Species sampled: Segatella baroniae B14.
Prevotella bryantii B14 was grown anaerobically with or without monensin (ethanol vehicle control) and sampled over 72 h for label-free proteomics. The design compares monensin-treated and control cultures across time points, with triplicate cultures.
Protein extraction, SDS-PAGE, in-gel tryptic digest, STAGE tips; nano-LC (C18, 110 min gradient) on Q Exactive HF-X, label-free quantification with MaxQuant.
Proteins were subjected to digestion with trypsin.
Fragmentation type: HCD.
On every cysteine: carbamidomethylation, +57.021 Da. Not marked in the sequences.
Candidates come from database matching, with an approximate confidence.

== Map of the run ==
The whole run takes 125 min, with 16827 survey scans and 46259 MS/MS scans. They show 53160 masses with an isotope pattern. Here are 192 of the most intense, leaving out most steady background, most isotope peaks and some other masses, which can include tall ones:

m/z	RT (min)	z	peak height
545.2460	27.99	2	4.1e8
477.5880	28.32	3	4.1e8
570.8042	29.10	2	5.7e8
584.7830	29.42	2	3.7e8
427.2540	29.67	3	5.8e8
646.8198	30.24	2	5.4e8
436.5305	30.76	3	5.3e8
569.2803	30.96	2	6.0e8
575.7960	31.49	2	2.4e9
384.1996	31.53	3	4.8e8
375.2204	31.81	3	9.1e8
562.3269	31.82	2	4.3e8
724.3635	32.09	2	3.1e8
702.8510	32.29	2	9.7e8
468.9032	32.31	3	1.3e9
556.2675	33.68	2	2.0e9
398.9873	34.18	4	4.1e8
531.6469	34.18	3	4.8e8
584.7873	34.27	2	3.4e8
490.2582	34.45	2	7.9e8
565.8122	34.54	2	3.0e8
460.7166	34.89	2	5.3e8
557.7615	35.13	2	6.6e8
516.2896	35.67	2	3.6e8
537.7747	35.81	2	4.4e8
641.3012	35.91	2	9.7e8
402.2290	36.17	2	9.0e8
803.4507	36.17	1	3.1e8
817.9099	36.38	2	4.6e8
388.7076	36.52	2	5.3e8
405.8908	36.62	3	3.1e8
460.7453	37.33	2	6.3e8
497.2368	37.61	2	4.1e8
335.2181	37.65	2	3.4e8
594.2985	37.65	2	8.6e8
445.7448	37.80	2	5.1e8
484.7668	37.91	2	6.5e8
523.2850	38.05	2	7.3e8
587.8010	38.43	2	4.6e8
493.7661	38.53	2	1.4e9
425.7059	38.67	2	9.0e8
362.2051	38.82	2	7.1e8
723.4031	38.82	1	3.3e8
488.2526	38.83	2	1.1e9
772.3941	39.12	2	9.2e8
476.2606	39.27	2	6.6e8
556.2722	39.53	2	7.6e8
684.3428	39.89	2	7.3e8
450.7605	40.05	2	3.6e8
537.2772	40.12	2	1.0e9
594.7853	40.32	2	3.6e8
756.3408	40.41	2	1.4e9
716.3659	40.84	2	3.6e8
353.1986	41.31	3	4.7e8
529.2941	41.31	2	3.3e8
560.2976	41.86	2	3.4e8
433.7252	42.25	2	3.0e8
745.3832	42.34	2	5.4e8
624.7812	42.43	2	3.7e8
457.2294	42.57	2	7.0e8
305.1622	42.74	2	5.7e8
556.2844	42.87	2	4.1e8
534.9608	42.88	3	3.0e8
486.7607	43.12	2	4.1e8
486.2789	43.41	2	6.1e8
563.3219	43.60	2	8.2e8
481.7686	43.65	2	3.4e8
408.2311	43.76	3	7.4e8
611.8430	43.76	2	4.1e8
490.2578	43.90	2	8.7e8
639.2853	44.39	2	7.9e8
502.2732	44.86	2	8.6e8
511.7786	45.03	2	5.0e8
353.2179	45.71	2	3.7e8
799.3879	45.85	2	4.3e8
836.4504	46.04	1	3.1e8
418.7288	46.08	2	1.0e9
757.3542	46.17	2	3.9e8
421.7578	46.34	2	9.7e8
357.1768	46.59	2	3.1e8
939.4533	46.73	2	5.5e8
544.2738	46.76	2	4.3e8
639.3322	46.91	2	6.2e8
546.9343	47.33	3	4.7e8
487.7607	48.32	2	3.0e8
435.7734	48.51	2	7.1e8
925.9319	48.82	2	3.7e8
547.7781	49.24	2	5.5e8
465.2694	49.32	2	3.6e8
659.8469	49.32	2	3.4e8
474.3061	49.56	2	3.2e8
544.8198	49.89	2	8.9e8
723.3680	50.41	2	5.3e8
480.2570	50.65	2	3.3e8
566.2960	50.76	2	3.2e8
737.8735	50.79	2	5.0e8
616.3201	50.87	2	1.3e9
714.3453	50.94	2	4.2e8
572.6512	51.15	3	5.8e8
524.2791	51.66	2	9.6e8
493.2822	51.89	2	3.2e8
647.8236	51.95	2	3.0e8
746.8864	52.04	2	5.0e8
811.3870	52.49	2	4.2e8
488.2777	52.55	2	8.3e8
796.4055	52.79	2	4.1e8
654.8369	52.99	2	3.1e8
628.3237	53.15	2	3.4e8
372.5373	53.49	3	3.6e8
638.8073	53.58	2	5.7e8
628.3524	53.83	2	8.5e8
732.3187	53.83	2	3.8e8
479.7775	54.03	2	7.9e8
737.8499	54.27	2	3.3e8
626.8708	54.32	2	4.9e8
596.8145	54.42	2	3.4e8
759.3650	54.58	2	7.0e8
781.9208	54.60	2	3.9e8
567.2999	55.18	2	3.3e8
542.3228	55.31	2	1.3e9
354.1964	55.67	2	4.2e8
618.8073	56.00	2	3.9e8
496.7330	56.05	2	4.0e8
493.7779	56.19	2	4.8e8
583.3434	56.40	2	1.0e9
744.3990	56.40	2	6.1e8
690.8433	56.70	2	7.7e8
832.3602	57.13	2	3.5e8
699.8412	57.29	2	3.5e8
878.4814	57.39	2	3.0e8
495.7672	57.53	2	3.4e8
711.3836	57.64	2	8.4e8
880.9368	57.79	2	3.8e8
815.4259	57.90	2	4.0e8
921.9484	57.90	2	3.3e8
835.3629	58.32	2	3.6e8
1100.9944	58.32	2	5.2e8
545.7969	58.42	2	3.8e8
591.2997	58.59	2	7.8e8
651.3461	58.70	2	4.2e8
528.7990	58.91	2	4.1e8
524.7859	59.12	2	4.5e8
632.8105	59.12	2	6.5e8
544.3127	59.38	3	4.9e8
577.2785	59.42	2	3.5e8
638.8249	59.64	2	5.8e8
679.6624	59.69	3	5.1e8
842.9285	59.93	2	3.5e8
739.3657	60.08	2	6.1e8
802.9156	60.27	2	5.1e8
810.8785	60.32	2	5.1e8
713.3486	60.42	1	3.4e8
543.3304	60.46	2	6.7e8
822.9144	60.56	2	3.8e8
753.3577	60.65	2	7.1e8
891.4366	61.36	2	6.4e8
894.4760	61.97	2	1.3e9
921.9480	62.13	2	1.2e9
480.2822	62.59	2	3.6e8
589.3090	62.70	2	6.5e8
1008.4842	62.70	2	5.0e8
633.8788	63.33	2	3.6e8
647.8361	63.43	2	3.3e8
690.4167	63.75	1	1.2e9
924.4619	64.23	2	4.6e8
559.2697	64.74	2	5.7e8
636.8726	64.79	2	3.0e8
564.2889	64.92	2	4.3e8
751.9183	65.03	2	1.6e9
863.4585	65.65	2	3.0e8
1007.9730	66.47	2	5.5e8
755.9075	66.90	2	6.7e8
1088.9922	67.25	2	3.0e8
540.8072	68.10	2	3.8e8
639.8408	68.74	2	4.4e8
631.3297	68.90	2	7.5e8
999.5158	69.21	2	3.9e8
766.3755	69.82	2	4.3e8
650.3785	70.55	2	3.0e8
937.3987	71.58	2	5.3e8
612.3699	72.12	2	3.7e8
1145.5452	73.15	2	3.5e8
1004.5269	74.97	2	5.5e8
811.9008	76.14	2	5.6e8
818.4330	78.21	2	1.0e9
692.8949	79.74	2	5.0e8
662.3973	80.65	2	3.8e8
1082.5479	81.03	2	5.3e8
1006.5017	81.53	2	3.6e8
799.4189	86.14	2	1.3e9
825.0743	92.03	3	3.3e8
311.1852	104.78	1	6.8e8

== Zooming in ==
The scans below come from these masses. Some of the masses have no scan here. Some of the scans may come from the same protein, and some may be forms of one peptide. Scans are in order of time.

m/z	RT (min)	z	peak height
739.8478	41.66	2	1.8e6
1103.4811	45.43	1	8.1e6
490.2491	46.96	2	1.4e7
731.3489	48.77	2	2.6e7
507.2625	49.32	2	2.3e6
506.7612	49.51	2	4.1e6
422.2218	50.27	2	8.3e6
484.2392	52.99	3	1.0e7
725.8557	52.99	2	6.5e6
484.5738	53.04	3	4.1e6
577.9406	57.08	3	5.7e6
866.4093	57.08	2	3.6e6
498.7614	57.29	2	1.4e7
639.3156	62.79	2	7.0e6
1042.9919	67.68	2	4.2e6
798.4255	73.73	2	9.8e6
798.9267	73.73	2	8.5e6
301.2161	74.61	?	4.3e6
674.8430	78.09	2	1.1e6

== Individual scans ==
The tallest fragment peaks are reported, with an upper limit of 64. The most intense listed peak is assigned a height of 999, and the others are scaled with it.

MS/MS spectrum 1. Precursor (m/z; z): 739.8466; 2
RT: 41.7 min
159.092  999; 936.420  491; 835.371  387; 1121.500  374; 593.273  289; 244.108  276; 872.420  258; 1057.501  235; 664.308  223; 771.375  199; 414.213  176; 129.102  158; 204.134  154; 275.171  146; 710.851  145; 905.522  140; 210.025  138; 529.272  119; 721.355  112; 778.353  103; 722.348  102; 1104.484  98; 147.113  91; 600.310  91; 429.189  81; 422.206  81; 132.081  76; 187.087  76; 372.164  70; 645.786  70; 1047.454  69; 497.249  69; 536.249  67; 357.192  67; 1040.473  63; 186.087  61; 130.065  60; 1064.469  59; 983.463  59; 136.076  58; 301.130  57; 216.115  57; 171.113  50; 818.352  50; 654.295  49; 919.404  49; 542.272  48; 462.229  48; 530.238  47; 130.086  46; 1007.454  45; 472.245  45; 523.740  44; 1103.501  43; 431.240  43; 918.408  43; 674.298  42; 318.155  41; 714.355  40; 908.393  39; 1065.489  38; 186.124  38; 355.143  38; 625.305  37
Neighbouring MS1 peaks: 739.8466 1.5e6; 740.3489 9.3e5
Matched peaks: 147.113 y_1+, 204.134 y_2+, 275.171 y_3+, 422.206 y_4+, 536.249 y_5+, 593.273 y_6+, 664.308 y_7+, 778.353 y_8+, 835.371 y_9+, 936.420 y_10+, 1064.469 y_11+, 1121.500 y_12+, 654.295 y_13++, 171.113 b_2+, 357.192 b_3+, 414.213 b_4+, 542.272 b_5+, 129.102 y_1-H2O+, 130.086 y_1-NH3+, 186.124 y_2-H2O+, 529.272 y_6-CH4SO+, 600.310 y_7-CH4SO+, 714.355 y_8-CH4SO+, 771.375 y_9-CH4SO+, 818.352 y_9-NH3+, 872.420 y_10-CH4SO+, 918.408 y_10-H2O+, 1047.454 y_11-NH3+, 523.740 y_11-H2O++, 1057.501 y_12-CH4SO+, 645.786 y_13-NH3++, 625.305 b_6-H2O+, 186.087 internal GQ, 216.115 internal GW-CO, 244.108 internal GW, 301.130 internal GWG, 372.164 internal WGQ, 429.189 internal GWGQ, 159.092 imm(W), 919.404 y_10-H2O+ 13C
Ranking:
* IGWGQTGNAGNM[Oxidation]AGK as its M+1 isotope (0.99)
Source protein: TonB-dependent receptor, plug (PBR_0911, D8DVB1, Segatella baroniae)

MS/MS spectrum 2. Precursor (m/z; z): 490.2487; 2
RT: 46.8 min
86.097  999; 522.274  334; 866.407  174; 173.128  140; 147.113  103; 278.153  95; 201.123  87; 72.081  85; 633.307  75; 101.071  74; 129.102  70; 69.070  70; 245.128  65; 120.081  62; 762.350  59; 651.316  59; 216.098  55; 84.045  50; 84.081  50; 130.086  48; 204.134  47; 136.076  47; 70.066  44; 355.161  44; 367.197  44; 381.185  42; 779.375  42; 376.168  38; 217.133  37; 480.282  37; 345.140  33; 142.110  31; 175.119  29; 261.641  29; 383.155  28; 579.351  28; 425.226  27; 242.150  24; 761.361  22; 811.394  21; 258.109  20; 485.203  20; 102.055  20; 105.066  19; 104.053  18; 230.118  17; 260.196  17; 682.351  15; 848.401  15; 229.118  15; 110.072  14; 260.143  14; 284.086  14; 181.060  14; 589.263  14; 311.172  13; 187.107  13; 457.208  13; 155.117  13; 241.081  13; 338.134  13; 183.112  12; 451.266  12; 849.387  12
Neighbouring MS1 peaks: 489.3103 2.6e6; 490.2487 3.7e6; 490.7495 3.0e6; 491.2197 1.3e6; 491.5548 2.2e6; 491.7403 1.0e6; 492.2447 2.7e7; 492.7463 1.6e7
Matched peaks: 147.113 y_1+, 278.153 y_2+, 425.226 y_3+, 522.274 y_4+, 261.641 y_4++, 651.316 y_5+, 779.375 y_6+, 866.407 y_7+, 201.123 b_2+, 129.102 y_1-H2O+, 130.086 y_1-NH3+, 260.143 y_2-H2O+, 633.307 y_5-H2O+, 761.361 y_6-H2O+, 762.350 y_6-NH3+, 381.185 y_6-H2O++, 848.401 y_7-H2O+, 849.387 y_7-NH3+, 183.112 b_2-H2O+, 311.172 b_3-H2O+, 173.128 a_2+, 216.098 internal SQ, 217.133 internal PF-CO, 245.128 internal PF, 258.109 internal QE, 345.140 internal SQE, 355.161 internal QEP, 376.168 internal PFM, 70.066 imm(P), 84.045 imm(E-H2O), 84.081 imm(K-NH3), 86.097 imm(L/I), 101.071 imm(Q), 102.055 imm(E), 104.053 imm(M), 120.081 imm(F)
Ranking:
* ISQEPFMK (0.99)
Source protein: TonB-dependent receptor, plug (PBR_0911, D8DVB1, Segatella baroniae)

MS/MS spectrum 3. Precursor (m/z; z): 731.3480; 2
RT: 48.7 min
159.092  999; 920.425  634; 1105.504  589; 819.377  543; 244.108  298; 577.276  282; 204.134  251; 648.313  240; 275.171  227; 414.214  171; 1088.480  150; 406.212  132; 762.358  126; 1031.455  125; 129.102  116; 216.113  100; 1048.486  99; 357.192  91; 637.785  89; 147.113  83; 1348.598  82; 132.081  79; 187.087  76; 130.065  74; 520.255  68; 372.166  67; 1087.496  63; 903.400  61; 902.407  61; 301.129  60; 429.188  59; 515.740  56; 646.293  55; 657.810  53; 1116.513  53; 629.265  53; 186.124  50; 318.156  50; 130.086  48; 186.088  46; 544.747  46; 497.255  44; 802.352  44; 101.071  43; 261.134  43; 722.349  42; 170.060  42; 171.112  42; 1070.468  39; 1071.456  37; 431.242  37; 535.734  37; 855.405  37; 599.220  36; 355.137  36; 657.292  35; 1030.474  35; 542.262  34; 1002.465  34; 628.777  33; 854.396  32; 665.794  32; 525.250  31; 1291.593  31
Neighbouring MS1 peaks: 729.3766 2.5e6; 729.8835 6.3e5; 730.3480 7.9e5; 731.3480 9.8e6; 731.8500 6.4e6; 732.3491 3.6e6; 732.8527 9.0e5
Matched peaks: 147.113 y_1+, 204.134 y_2+, 275.171 y_3+, 406.212 y_4+, 520.255 y_5+, 577.276 y_6+, 648.313 y_7+, 762.358 y_8+, 819.377 y_9+, 920.425 y_10+, 1048.486 y_11+, 1105.504 y_12+, 1291.593 y_13+, 646.293 y_13++, 1348.598 y_14+, 171.112 b_2+, 357.192 b_3+, 414.214 b_4+, 129.102 y_1-H2O+, 130.086 y_1-NH3+, 186.124 y_2-H2O+, 802.352 y_9-NH3+, 902.407 y_10-H2O+, 903.400 y_10-NH3+, 1030.474 y_11-H2O+, 1031.455 y_11-NH3+, 515.740 y_11-H2O++, 1087.496 y_12-H2O+, 1088.480 y_12-NH3+, 544.747 y_12-NH3++, 637.785 y_13-NH3++, 665.794 y_14-H2O++, 525.250 b_5-NH3+, 722.349 p-H2O++, 186.088 internal GQ, 216.113 internal GW-CO, 244.108 internal GW, 301.129 internal GWG, 372.166 internal WGQ, 429.188 internal GWGQ, 101.071 imm(Q), 159.092 imm(W)
Ranking:
* IGWGQTGNAGNMAGK (0.99)
Source protein: TonB-dependent receptor, plug (PBR_0911, D8DVB1, Segatella baroniae)

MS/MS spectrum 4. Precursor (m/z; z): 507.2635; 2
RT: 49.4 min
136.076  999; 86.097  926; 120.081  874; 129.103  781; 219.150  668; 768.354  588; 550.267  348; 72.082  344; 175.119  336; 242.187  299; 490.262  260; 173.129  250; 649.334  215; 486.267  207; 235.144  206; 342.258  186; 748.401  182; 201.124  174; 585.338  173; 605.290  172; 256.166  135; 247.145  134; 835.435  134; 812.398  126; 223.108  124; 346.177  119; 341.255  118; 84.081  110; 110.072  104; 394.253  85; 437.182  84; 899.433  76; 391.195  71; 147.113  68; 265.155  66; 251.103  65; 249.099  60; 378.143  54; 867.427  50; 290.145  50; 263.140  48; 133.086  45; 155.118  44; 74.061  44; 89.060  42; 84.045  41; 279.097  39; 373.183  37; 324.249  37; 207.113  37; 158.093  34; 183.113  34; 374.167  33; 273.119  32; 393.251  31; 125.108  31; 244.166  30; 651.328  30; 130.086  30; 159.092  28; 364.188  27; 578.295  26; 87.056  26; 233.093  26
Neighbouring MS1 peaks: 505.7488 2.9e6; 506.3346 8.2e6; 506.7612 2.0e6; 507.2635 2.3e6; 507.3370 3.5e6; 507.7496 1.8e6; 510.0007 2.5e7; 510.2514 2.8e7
Matched peaks: 175.119 y_1+, 290.145 y_2+, 437.182 y_3+, 550.267 y_4+, 649.334 y_5+, 812.398 y_6+, 899.433 y_7+, 201.124 b_2+, 364.188 b_3+, 158.093 y_1-NH3+, 273.119 y_2-NH3+, 373.183 y_3-CH4SO+, 486.267 y_4-CH4SO+, 585.338 y_5-CH4SO+, 748.401 y_6-CH4SO+, 835.435 y_7-CH4SO+, 183.113 b_2-H2O+, 346.177 b_3-H2O+, 173.129 a_2+, 72.082 imm(V), 86.097 imm(L/I), 136.076 imm(Y)
Ranking:
* LSYVLM[Oxidation]DR as its M+1 isotope (0.99)
Source protein: TonB-dependent receptor, plug (PBR_0911, D8DVB1, Segatella baroniae)

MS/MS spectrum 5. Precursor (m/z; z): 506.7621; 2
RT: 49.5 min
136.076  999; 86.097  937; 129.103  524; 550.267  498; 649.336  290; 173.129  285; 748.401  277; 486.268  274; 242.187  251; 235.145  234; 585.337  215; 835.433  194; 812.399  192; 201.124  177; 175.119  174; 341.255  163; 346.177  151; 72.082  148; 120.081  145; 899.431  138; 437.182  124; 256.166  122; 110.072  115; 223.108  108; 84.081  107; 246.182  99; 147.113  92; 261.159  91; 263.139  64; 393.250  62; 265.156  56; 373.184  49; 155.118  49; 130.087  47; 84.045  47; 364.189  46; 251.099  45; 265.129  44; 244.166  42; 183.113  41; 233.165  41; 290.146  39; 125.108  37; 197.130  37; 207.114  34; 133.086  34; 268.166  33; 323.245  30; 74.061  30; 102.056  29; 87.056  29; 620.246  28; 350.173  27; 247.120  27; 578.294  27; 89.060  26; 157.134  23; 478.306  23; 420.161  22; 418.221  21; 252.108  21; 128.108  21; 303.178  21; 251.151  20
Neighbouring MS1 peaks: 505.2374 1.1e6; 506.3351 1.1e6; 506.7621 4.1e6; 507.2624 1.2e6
Matched peaks: 175.119 y_1+, 290.146 y_2+, 437.182 y_3+, 550.267 y_4+, 649.336 y_5+, 812.399 y_6+, 899.431 y_7+, 201.124 b_2+, 364.189 b_3+, 373.184 y_3-CH4SO+, 486.268 y_4-CH4SO+, 585.337 y_5-CH4SO+, 748.401 y_6-CH4SO+, 835.433 y_7-CH4SO+, 183.113 b_2-H2O+, 346.177 b_3-H2O+, 173.129 a_2+, 235.145 internal YV-CO, 263.139 internal YV, 350.173 internal SYV, 72.082 imm(V), 86.097 imm(L/I), 136.076 imm(Y)
Ranking:
* LSYVLM[Oxidation]DR (0.99)
Source protein: TonB-dependent receptor, plug (PBR_0911, D8DVB1, Segatella baroniae)

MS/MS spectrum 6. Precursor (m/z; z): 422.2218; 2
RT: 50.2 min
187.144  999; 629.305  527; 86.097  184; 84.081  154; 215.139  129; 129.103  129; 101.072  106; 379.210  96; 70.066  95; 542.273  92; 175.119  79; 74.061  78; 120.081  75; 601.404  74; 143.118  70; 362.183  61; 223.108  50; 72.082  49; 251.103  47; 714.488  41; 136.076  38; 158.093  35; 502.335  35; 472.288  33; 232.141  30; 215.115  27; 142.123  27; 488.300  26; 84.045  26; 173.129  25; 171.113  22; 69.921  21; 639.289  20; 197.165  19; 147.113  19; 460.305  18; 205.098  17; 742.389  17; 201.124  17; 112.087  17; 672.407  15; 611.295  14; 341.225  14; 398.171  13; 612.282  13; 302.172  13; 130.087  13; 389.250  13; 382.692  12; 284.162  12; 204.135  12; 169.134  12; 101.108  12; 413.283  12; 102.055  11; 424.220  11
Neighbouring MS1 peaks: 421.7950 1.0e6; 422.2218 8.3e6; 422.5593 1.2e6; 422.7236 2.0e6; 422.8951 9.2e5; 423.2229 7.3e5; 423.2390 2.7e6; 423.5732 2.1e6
Matched peaks: 175.119 y_1+, 232.141 y_2+, 379.210 y_3+, 542.273 y_4+, 629.305 y_5+, 742.389 y_6+, 215.139 b_2+, 302.172 b_3+, 158.093 y_1-NH3+, 215.115 y_2-NH3+, 362.183 y_3-NH3+, 611.295 y_5-H2O+, 612.282 y_5-NH3+, 284.162 b_3-H2O+, 74.061 a_1+, 187.144 a_2+, 173.129 internal LS-CO, 201.124 internal LS, 205.098 internal FG, 223.108 internal SY-CO, 251.103 internal SY, 398.171 internal SYF, 86.097 imm(L/I), 112.087 imm(R-NH3), 120.081 imm(F), 136.076 imm(Y)
Ranking:
* TLSYFGR (0.50)
* TISYFGR (0.50)
Source protein: TonB-dependent receptor, plug (PBR_0911, D8DVB1, Segatella baroniae)

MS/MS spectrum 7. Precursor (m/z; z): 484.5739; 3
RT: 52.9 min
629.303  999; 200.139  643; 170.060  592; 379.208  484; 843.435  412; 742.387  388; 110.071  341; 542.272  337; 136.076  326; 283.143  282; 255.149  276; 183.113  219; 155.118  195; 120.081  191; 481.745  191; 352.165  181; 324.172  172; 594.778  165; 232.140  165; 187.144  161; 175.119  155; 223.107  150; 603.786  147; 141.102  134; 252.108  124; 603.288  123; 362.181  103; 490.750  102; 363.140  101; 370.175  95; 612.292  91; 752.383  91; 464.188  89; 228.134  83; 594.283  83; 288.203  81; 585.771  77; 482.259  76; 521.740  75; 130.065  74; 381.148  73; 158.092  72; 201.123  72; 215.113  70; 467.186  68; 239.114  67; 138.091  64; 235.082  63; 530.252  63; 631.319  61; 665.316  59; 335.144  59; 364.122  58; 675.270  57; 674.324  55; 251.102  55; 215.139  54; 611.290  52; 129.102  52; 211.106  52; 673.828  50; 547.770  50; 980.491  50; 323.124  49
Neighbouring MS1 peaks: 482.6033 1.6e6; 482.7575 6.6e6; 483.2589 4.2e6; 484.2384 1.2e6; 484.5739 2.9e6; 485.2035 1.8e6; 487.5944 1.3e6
Matched peaks: 175.119 y_1+, 232.140 y_2+, 379.208 y_3+, 542.272 y_4+, 629.303 y_5+, 742.387 y_6+, 843.435 y_7+, 980.491 y_8+, 490.750 y_8++, 547.770 y_9++, 612.292 y_10++, 228.134 b_2+, 158.092 y_1-NH3+, 215.113 y_2-NH3+, 362.181 y_3-NH3+, 611.290 y_5-H2O+, 481.745 y_8-H2O++, 603.288 y_10-H2O++, 211.106 b_2-NH3+, 200.139 a_2+, 183.113 internal IS-H2O, 187.144 internal TI-CO, 201.123 internal IS, 215.139 internal TI, 223.107 internal SY-CO, 239.114 internal HT, 251.102 internal SY, 252.108 internal NH, 363.140 internal ENH-H2O, 381.148 internal ENH, 110.071 imm(H), 120.081 imm(F), 136.076 imm(Y), 603.786 y_10-H2O++ 13C
Ranking:
* NLENHTISYFGR as its M+1 isotope (0.99)
Source protein: TonB-dependent receptor, plug (PBR_0911, D8DVB1, Segatella baroniae)

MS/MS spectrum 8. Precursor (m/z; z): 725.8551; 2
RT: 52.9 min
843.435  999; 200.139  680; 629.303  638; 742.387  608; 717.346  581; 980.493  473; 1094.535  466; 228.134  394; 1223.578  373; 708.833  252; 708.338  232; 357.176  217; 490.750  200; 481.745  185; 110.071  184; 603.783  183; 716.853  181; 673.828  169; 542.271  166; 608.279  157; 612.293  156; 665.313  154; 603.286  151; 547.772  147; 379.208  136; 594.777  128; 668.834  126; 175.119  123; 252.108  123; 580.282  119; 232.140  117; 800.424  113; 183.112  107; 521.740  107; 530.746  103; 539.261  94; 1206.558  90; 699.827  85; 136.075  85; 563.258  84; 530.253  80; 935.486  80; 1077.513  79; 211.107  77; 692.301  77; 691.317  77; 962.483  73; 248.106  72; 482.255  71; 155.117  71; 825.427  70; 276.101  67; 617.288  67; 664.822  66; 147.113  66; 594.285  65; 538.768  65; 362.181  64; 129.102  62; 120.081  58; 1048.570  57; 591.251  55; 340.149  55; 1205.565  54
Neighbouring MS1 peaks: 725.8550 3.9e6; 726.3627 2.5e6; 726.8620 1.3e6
Matched peaks: 175.119 y_1+, 232.140 y_2+, 379.208 y_3+, 542.271 y_4+, 629.303 y_5+, 742.387 y_6+, 843.435 y_7+, 980.493 y_8+, 490.750 y_8++, 1094.535 y_9+, 547.772 y_9++, 1223.578 y_10+, 612.293 y_10++, 668.834 y_11++, 228.134 b_2+, 357.176 b_3+, 608.279 b_5+, 362.181 y_3-NH3+, 825.427 y_7-H2O+, 962.483 y_8-H2O+, 481.745 y_8-H2O++, 1077.513 y_9-NH3+, 538.768 y_9-H2O++, 539.261 y_9-NH3++, 1205.565 y_10-H2O+, 1206.558 y_10-NH3+, 603.286 y_10-H2O++, 603.783 y_10-NH3++, 211.107 b_2-NH3+, 340.149 b_3-NH3+, 591.251 b_5-NH3+, 691.317 b_6-H2O+, 692.301 b_6-NH3+, 200.139 a_2+, 580.282 a_5+, 716.853 p-H2O++, 717.346 p-NH3++, 252.108 internal NH, 110.071 imm(H), 120.081 imm(F), 136.075 imm(Y)
Ranking:
* NLENHTISYFGR (0.99)
Source protein: TonB-dependent receptor, plug (PBR_0911, D8DVB1, Segatella baroniae)

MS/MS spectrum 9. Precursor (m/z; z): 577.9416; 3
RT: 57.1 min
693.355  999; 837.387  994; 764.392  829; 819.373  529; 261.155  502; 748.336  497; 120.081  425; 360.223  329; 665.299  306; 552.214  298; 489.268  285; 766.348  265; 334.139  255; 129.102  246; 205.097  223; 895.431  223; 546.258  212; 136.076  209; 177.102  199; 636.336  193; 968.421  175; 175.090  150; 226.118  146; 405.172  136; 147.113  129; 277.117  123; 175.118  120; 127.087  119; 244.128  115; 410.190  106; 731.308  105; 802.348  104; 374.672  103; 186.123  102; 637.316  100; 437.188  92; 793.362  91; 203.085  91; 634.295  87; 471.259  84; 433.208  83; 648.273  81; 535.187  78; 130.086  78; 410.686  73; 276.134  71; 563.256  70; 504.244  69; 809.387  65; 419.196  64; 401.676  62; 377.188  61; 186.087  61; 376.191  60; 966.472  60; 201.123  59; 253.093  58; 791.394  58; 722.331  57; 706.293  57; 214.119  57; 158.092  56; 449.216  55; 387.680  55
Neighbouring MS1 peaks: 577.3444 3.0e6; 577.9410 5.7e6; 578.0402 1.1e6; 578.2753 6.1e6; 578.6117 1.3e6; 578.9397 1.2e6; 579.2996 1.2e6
Matched peaks: 147.113 y_1+, 261.155 y_2+, 360.223 y_3+, 489.268 y_4+, 636.336 y_5+, 693.355 y_6+, 764.392 y_7+, 895.431 y_8+, 966.472 y_9+, 809.387 y_15++, 186.087 b_2+, 437.188 b_4+, 552.214 b_5+, 665.299 b_6+, 766.348 b_7+, 837.387 b_8+, 419.196 b_8++, 968.421 b_9+, 793.362 b_15++, 129.102 y_1-H2O+, 130.086 y_1-NH3+, 244.128 y_2-NH3+, 471.259 y_4-H2O+, 535.187 b_5-NH3+, 648.273 b_6-NH3+, 748.336 b_7-H2O+, 374.672 b_7-H2O++, 819.373 b_8-H2O+, 410.190 b_8-H2O++, 410.686 b_8-NH3++, 158.092 a_2+, 175.090 internal AM-CO, 177.102 internal GF-CO, 186.123 internal VN-CO, 203.085 internal AM, 205.097 internal GF, 214.119 internal VN, 253.093 internal HD, 276.134 internal AGF, 277.117 internal FE, 334.139 internal GFE, 433.208 internal GFEV, 120.081 imm(F)
Ranking:
* NANHDLTAMAGFEVNK (0.99)
Source protein: TonB-dependent receptor, plug (PBR_0911, D8DVB1, Segatella baroniae)

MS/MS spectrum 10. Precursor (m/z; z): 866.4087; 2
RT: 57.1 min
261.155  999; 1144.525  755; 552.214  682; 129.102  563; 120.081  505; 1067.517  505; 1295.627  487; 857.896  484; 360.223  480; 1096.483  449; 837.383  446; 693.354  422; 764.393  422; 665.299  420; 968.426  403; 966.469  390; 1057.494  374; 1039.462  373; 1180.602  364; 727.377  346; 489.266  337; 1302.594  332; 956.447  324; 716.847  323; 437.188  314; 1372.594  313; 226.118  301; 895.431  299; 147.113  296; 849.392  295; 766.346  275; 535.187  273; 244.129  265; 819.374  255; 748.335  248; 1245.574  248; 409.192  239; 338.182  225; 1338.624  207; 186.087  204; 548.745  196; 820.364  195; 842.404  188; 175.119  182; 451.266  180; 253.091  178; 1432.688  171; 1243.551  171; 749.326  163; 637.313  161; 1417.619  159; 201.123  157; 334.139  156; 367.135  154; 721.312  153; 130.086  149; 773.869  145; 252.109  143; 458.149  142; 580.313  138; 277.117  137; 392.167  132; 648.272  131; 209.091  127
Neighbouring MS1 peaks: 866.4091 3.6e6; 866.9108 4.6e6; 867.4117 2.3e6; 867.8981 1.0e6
Same neutral mass as scan 9, in a different charge state and at about the same time. The peaks in common include scan 9's y_1+, y_2+, y_3+, y_4+, y_6+, y_7+, y_8+ and y_9+.
Matched peaks: 147.113 y_1+, 261.155 y_2+, 360.223 y_3+, 489.266 y_4+, 693.354 y_6+, 764.393 y_7+, 895.431 y_8+, 966.469 y_9+, 1067.517 y_10+, 1180.602 y_11+, 1295.627 y_12+, 1432.688 y_13+, 716.847 y_13++, 773.869 y_14++, 186.087 b_2+, 437.188 b_4+, 552.214 b_5+, 665.299 b_6+, 766.346 b_7+, 837.383 b_8+, 968.426 b_9+, 1039.462 b_10+, 1096.483 b_11+, 548.745 b_11++, 1243.551 b_12+, 1372.594 b_13+, 129.102 y_1-H2O+, 130.086 y_1-NH3+, 244.129 y_2-NH3+, 535.187 b_5-NH3+, 648.272 b_6-NH3+, 748.335 b_7-H2O+, 749.326 b_7-NH3+, 819.374 b_8-H2O+, 820.364 b_8-NH3+, 409.192 a_4+, 857.896 p-NH3++, 252.109 internal NH, 253.091 internal HD, 277.117 internal FE, 334.139 internal GFE, 367.135 internal NHD, 120.081 imm(F)
Ranking:
* NANHDLTAMAGFEVNK (0.99)
Source protein: TonB-dependent receptor, plug (PBR_0911, D8DVB1, Segatella baroniae)

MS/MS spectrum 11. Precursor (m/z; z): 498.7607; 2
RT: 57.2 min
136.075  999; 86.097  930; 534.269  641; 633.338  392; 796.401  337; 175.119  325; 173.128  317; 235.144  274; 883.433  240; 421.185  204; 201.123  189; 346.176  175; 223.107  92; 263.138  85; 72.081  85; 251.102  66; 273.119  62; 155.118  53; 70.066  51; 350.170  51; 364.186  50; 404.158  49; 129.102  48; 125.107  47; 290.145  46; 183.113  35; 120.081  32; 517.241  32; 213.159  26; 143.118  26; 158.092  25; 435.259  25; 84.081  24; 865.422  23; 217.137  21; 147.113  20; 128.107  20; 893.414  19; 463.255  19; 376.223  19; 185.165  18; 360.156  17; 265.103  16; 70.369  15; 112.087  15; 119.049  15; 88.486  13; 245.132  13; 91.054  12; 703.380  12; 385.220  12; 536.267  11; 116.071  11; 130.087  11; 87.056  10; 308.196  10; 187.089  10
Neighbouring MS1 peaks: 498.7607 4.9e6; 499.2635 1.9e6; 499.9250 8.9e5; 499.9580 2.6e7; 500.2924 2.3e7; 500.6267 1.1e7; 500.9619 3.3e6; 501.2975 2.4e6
Compared with scan 5, this peptide measures about 16.00 Da lighter. Recurring here: scan 5's b_2+, b_3+, y_1+ and y_2+. Moved by the same mass: scan 5's y_3+ to 421.185, y_4+ to 534.269, y_5+ to 633.338, y_6+ to 796.401, y_7+ to 883.433.
Matched peaks: 175.119 y_1+, 290.145 y_2+, 421.185 y_3+, 534.269 y_4+, 633.338 y_5+, 796.401 y_6+, 883.433 y_7+, 201.123 b_2+, 364.186 b_3+, 463.255 b_4+, 158.092 y_1-NH3+, 273.119 y_2-NH3+, 404.158 y_3-NH3+, 517.241 y_4-NH3+, 865.422 y_7-H2O+, 183.113 b_2-H2O+, 346.176 b_3-H2O+, 173.128 a_2+, 435.259 a_4+, 185.165 internal VL-CO, 213.159 internal VL, 217.137 internal LM-CO, 223.107 internal SY-CO, 235.144 internal YV-CO, 245.132 internal LM, 251.102 internal SY, 263.138 internal YV, 350.170 internal SYV, 360.156 internal LMD, 376.223 internal YVL, 72.081 imm(V), 86.097 imm(L/I), 112.087 imm(R-NH3), 136.075 imm(Y)
Ranking:
* LSYVLMDR (0.99)
Source protein: TonB-dependent receptor, plug (PBR_0911, D8DVB1, Segatella baroniae)

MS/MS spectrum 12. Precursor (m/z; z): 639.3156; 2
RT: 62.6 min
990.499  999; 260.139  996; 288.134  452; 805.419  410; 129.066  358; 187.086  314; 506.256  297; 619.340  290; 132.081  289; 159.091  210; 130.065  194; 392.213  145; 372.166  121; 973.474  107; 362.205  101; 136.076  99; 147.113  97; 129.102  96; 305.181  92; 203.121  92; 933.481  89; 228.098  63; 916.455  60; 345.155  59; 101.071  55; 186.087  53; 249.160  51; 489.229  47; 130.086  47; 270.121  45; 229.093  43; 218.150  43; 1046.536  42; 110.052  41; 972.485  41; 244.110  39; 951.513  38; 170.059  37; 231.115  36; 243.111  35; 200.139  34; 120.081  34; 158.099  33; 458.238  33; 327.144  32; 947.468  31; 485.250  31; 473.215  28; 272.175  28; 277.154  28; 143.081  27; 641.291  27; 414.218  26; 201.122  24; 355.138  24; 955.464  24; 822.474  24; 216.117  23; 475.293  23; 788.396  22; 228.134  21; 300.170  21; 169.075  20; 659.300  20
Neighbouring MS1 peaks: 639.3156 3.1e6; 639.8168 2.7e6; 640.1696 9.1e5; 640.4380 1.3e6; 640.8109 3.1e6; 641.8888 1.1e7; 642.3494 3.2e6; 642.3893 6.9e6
Matched peaks: 147.113 y_1+, 218.150 y_2+, 305.181 y_3+, 392.213 y_4+, 506.256 y_5+, 619.340 y_6+, 805.419 y_7+, 933.481 y_8+, 990.499 y_9+, 288.134 b_2+, 345.155 b_3+, 473.215 b_4+, 129.102 y_1-H2O+, 130.086 y_1-NH3+, 200.139 y_2-H2O+, 201.122 y_2-NH3+, 489.229 y_5-NH3+, 788.396 y_7-NH3+, 916.455 y_8-NH3+, 458.238 y_8-H2O++, 972.485 y_9-H2O+, 973.474 y_9-NH3+, 270.121 b_2-H2O+, 327.144 b_3-H2O+, 260.139 a_2+, 186.087 internal GQ, 228.134 internal LN, 244.110 internal WG, 272.175 internal WL-CO, 300.170 internal WL, 372.166 internal WGQ, 485.250 internal GQWL, 101.071 imm(Q), 159.091 imm(W)
Ranking:
* TWGQWLNSSAK (0.99)
Source protein: TonB-dependent receptor, plug (PBR_0911, D8DVB1, Segatella baroniae)

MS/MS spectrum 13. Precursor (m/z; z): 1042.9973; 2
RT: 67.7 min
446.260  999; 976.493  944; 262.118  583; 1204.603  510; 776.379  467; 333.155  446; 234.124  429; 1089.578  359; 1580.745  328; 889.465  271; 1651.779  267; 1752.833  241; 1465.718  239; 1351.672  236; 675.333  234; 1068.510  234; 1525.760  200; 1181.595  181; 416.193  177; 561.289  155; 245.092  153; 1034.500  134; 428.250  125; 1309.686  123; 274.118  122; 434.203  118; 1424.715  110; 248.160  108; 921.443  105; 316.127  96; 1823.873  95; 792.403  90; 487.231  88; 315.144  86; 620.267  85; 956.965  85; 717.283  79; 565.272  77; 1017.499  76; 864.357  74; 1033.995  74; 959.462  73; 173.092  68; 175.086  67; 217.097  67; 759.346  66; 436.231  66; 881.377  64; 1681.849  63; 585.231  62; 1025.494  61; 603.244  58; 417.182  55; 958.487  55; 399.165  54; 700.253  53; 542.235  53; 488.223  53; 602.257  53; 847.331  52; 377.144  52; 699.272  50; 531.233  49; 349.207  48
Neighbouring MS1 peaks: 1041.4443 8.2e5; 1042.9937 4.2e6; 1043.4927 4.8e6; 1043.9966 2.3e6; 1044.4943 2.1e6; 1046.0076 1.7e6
Matched peaks: 248.160 y_2+, 349.207 y_3+, 446.260 y_4+, 561.289 y_5+, 675.333 y_6+, 776.379 y_7+, 889.465 y_8+, 976.493 y_9+, 1089.578 y_10+, 1204.603 y_11+, 1351.672 y_12+, 1465.718 y_13+, 1580.745 y_14+, 1651.779 y_15+, 1752.833 y_16+, 1823.873 y_17+, 262.118 b_2+, 333.155 b_3+, 434.203 b_4+, 620.267 b_6+, 881.377 b_8+, 428.250 y_4-H2O+, 759.346 y_7-NH3+, 958.487 y_9-H2O+, 959.462 y_9-NH3+, 245.092 b_2-NH3+, 315.144 b_3-H2O+, 316.127 b_3-NH3+, 416.193 b_4-H2O+, 487.231 b_5-H2O+, 602.257 b_6-H2O+, 603.244 b_6-NH3+, 717.283 b_7-NH3+, 864.357 b_8-NH3+, 234.124 a_2+, 1033.995 p-H2O++, 173.092 internal AT, 377.144 internal DNF, 1034.500 p-H2O++ 13C
Ranking:
* NFATADNFDISLTNDPTTK (0.90)
Source protein: TonB-dependent receptor, plug (PBR_0911, D8DVB1, Segatella baroniae)

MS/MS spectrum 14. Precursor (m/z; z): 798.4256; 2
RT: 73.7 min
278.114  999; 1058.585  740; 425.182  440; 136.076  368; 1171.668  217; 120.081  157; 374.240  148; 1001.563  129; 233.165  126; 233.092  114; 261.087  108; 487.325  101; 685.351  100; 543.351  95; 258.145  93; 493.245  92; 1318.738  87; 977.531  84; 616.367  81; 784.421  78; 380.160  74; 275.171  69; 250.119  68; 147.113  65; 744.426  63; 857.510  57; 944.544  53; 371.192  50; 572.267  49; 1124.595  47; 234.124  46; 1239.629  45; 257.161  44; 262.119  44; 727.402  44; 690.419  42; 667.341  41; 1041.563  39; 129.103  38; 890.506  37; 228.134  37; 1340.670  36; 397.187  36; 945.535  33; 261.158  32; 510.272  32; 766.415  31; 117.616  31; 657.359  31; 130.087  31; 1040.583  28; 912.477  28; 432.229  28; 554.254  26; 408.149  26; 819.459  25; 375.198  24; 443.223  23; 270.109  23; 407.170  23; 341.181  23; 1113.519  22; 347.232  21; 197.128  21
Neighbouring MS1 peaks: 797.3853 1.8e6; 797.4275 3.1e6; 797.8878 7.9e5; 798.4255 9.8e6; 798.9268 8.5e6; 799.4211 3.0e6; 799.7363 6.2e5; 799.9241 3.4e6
Matched peaks: 147.113 y_1+, 275.171 y_2+, 374.240 y_3+, 487.325 y_4+, 616.367 y_5+, 744.426 y_6+, 857.510 y_7+, 944.544 y_8+, 1001.563 y_9+, 1058.585 y_10+, 1171.668 y_11+, 1318.738 y_12+, 278.114 b_2+, 425.182 b_3+, 129.103 y_1-H2O+, 130.087 y_1-NH3+, 257.161 y_2-H2O+, 258.145 y_2-NH3+, 727.402 y_6-NH3+, 1040.583 y_10-H2O+, 1041.563 y_10-NH3+, 261.087 b_2-NH3+, 407.170 b_3-H2O+, 250.119 a_2+, 397.187 a_3+, 228.134 internal VQ, 233.165 internal FI-CO, 234.124 internal NF-CO, 261.158 internal FI, 262.119 internal NF, 371.192 internal LQE, 120.081 imm(F), 136.076 imm(Y)
Ranking:
* YNFIGGSLQEIVQK (0.99)
Source protein: TonB-dependent receptor, plug (PBR_0911, D8DVB1, Segatella baroniae)
Probable co-eluting peptide: SGITDFSAEFPVVTK/2 at m/z 799.41, with 543.351 y_5+, 690.419 y_6+, 819.459 y_7+, 977.531 y_9+, 1124.595 y_10+, 1239.629 y_11+, 1340.670 y_12+

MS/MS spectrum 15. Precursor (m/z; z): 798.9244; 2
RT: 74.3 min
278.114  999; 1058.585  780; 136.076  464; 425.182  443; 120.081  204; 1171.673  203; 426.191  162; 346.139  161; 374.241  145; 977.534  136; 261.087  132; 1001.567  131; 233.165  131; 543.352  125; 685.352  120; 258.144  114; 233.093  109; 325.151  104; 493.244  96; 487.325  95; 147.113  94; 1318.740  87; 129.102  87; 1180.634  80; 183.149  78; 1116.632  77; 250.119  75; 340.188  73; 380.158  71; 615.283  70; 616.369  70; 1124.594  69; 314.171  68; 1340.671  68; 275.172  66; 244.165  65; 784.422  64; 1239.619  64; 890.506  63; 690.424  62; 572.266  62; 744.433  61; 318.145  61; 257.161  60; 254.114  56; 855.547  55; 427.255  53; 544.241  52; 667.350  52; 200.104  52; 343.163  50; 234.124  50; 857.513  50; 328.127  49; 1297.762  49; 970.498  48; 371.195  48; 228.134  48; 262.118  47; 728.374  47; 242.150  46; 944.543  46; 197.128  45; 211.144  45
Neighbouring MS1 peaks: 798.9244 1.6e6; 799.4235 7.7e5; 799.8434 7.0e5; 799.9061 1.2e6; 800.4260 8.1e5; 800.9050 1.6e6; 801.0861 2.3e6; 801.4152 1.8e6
Matched peaks: 147.113 y_1+, 275.172 y_2+, 374.241 y_3+, 487.325 y_4+, 616.369 y_5+, 744.433 y_6+, 857.513 y_7+, 944.543 y_8+, 1001.567 y_9+, 1058.585 y_10+, 1171.673 y_11+, 1318.740 y_12+, 278.114 b_2+, 425.182 b_3+, 129.102 y_1-H2O+, 257.161 y_2-H2O+, 258.144 y_2-NH3+, 261.087 b_2-NH3+, 250.119 a_2+, 228.134 internal VQ, 234.124 internal NF-CO, 242.150 internal LQ, 262.118 internal NF, 371.195 internal LQE, 120.081 imm(F), 136.076 imm(Y)
Ranking:
* YNFIGGSLQEIVQK as its M+1 isotope (0.99)
Source protein: TonB-dependent receptor, plug (PBR_0911, D8DVB1, Segatella baroniae)

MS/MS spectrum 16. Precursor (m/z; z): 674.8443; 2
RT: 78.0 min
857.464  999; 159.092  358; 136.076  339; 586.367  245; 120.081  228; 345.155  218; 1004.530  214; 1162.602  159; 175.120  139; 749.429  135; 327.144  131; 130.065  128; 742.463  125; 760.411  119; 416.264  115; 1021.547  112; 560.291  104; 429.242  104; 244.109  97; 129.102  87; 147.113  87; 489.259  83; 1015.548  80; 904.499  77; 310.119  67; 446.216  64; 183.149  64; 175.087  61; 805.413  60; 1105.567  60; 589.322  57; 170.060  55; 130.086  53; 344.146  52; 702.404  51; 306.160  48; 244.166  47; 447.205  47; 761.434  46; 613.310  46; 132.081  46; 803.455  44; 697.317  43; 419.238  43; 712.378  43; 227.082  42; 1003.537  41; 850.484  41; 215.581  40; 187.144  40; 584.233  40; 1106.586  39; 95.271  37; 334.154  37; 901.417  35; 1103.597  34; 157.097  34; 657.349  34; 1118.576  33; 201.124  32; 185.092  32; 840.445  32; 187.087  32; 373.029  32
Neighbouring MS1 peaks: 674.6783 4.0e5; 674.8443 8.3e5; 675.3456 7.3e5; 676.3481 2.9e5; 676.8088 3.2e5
Matched peaks: 175.120 y_1+, 489.259 y_4+, 560.291 y_5+, 760.411 y_7+, 857.464 y_8+, 429.242 y_8++, 1004.530 y_9+, 1105.567 y_10+, 1162.602 y_11+, 244.109 b_2+, 345.155 b_3+, 840.445 y_8-NH3+, 327.144 b_3-H2O+, 157.097 internal PS-CO, 185.092 internal PS, 201.124 internal SL, 120.081 imm(F), 159.092 imm(W)
Ranking:
* WGTFPSLAGAWR (0.99)
Source protein: TonB-dependent receptor, plug (PBR_0911, D8DVB1, Segatella baroniae)

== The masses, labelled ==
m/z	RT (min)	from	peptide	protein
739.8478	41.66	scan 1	IGWGQTGNAGNM[Oxidation]AGK as its M+1 isotope	TonB-dependent receptor, plug (D8DVB1)
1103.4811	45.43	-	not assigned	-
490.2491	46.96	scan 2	ISQEPFMK	TonB-dependent receptor, plug (D8DVB1)
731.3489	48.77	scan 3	IGWGQTGNAGNMAGK	TonB-dependent receptor, plug (D8DVB1)
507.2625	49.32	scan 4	LSYVLM[Oxidation]DR as its M+1 isotope	TonB-dependent receptor, plug (D8DVB1)
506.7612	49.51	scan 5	LSYVLM[Oxidation]DR	TonB-dependent receptor, plug (D8DVB1)
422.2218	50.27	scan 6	TLSYFGR (I or L uncertain)	TonB-dependent receptor, plug (D8DVB1)
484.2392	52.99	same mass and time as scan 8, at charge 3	NLENHTISYFGR	TonB-dependent receptor, plug (D8DVB1)
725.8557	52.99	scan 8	NLENHTISYFGR	TonB-dependent receptor, plug (D8DVB1)
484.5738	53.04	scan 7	NLENHTISYFGR as its M+1 isotope	TonB-dependent receptor, plug (D8DVB1)
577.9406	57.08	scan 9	NANHDLTAMAGFEVNK	TonB-dependent receptor, plug (D8DVB1)
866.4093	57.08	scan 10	NANHDLTAMAGFEVNK	TonB-dependent receptor, plug (D8DVB1)
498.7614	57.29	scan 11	LSYVLMDR	TonB-dependent receptor, plug (D8DVB1)
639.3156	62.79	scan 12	TWGQWLNSSAK	TonB-dependent receptor, plug (D8DVB1)
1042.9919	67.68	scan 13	NFATADNFDISLTNDPTTK	TonB-dependent receptor, plug (D8DVB1)
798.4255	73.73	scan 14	YNFIGGSLQEIVQK	TonB-dependent receptor, plug (D8DVB1)
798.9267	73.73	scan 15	YNFIGGSLQEIVQK as its M+1 isotope	TonB-dependent receptor, plug (D8DVB1)
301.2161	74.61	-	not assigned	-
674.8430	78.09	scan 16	WGTFPSLAGAWR	TonB-dependent receptor, plug (D8DVB1)

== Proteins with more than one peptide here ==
- Scans 1, 2, 3, 4, 5, 6, 7, 8, 9, 10, 11, 12, 13, 14, 15 and 16: 10 peptides of TonB-dependent receptor, plug (PBR_0911, D8DVB1, Segatella baroniae). These scans cover residues 502-515, 544-589, 596-615, 636-655 and 667-681 of its 1087 residues.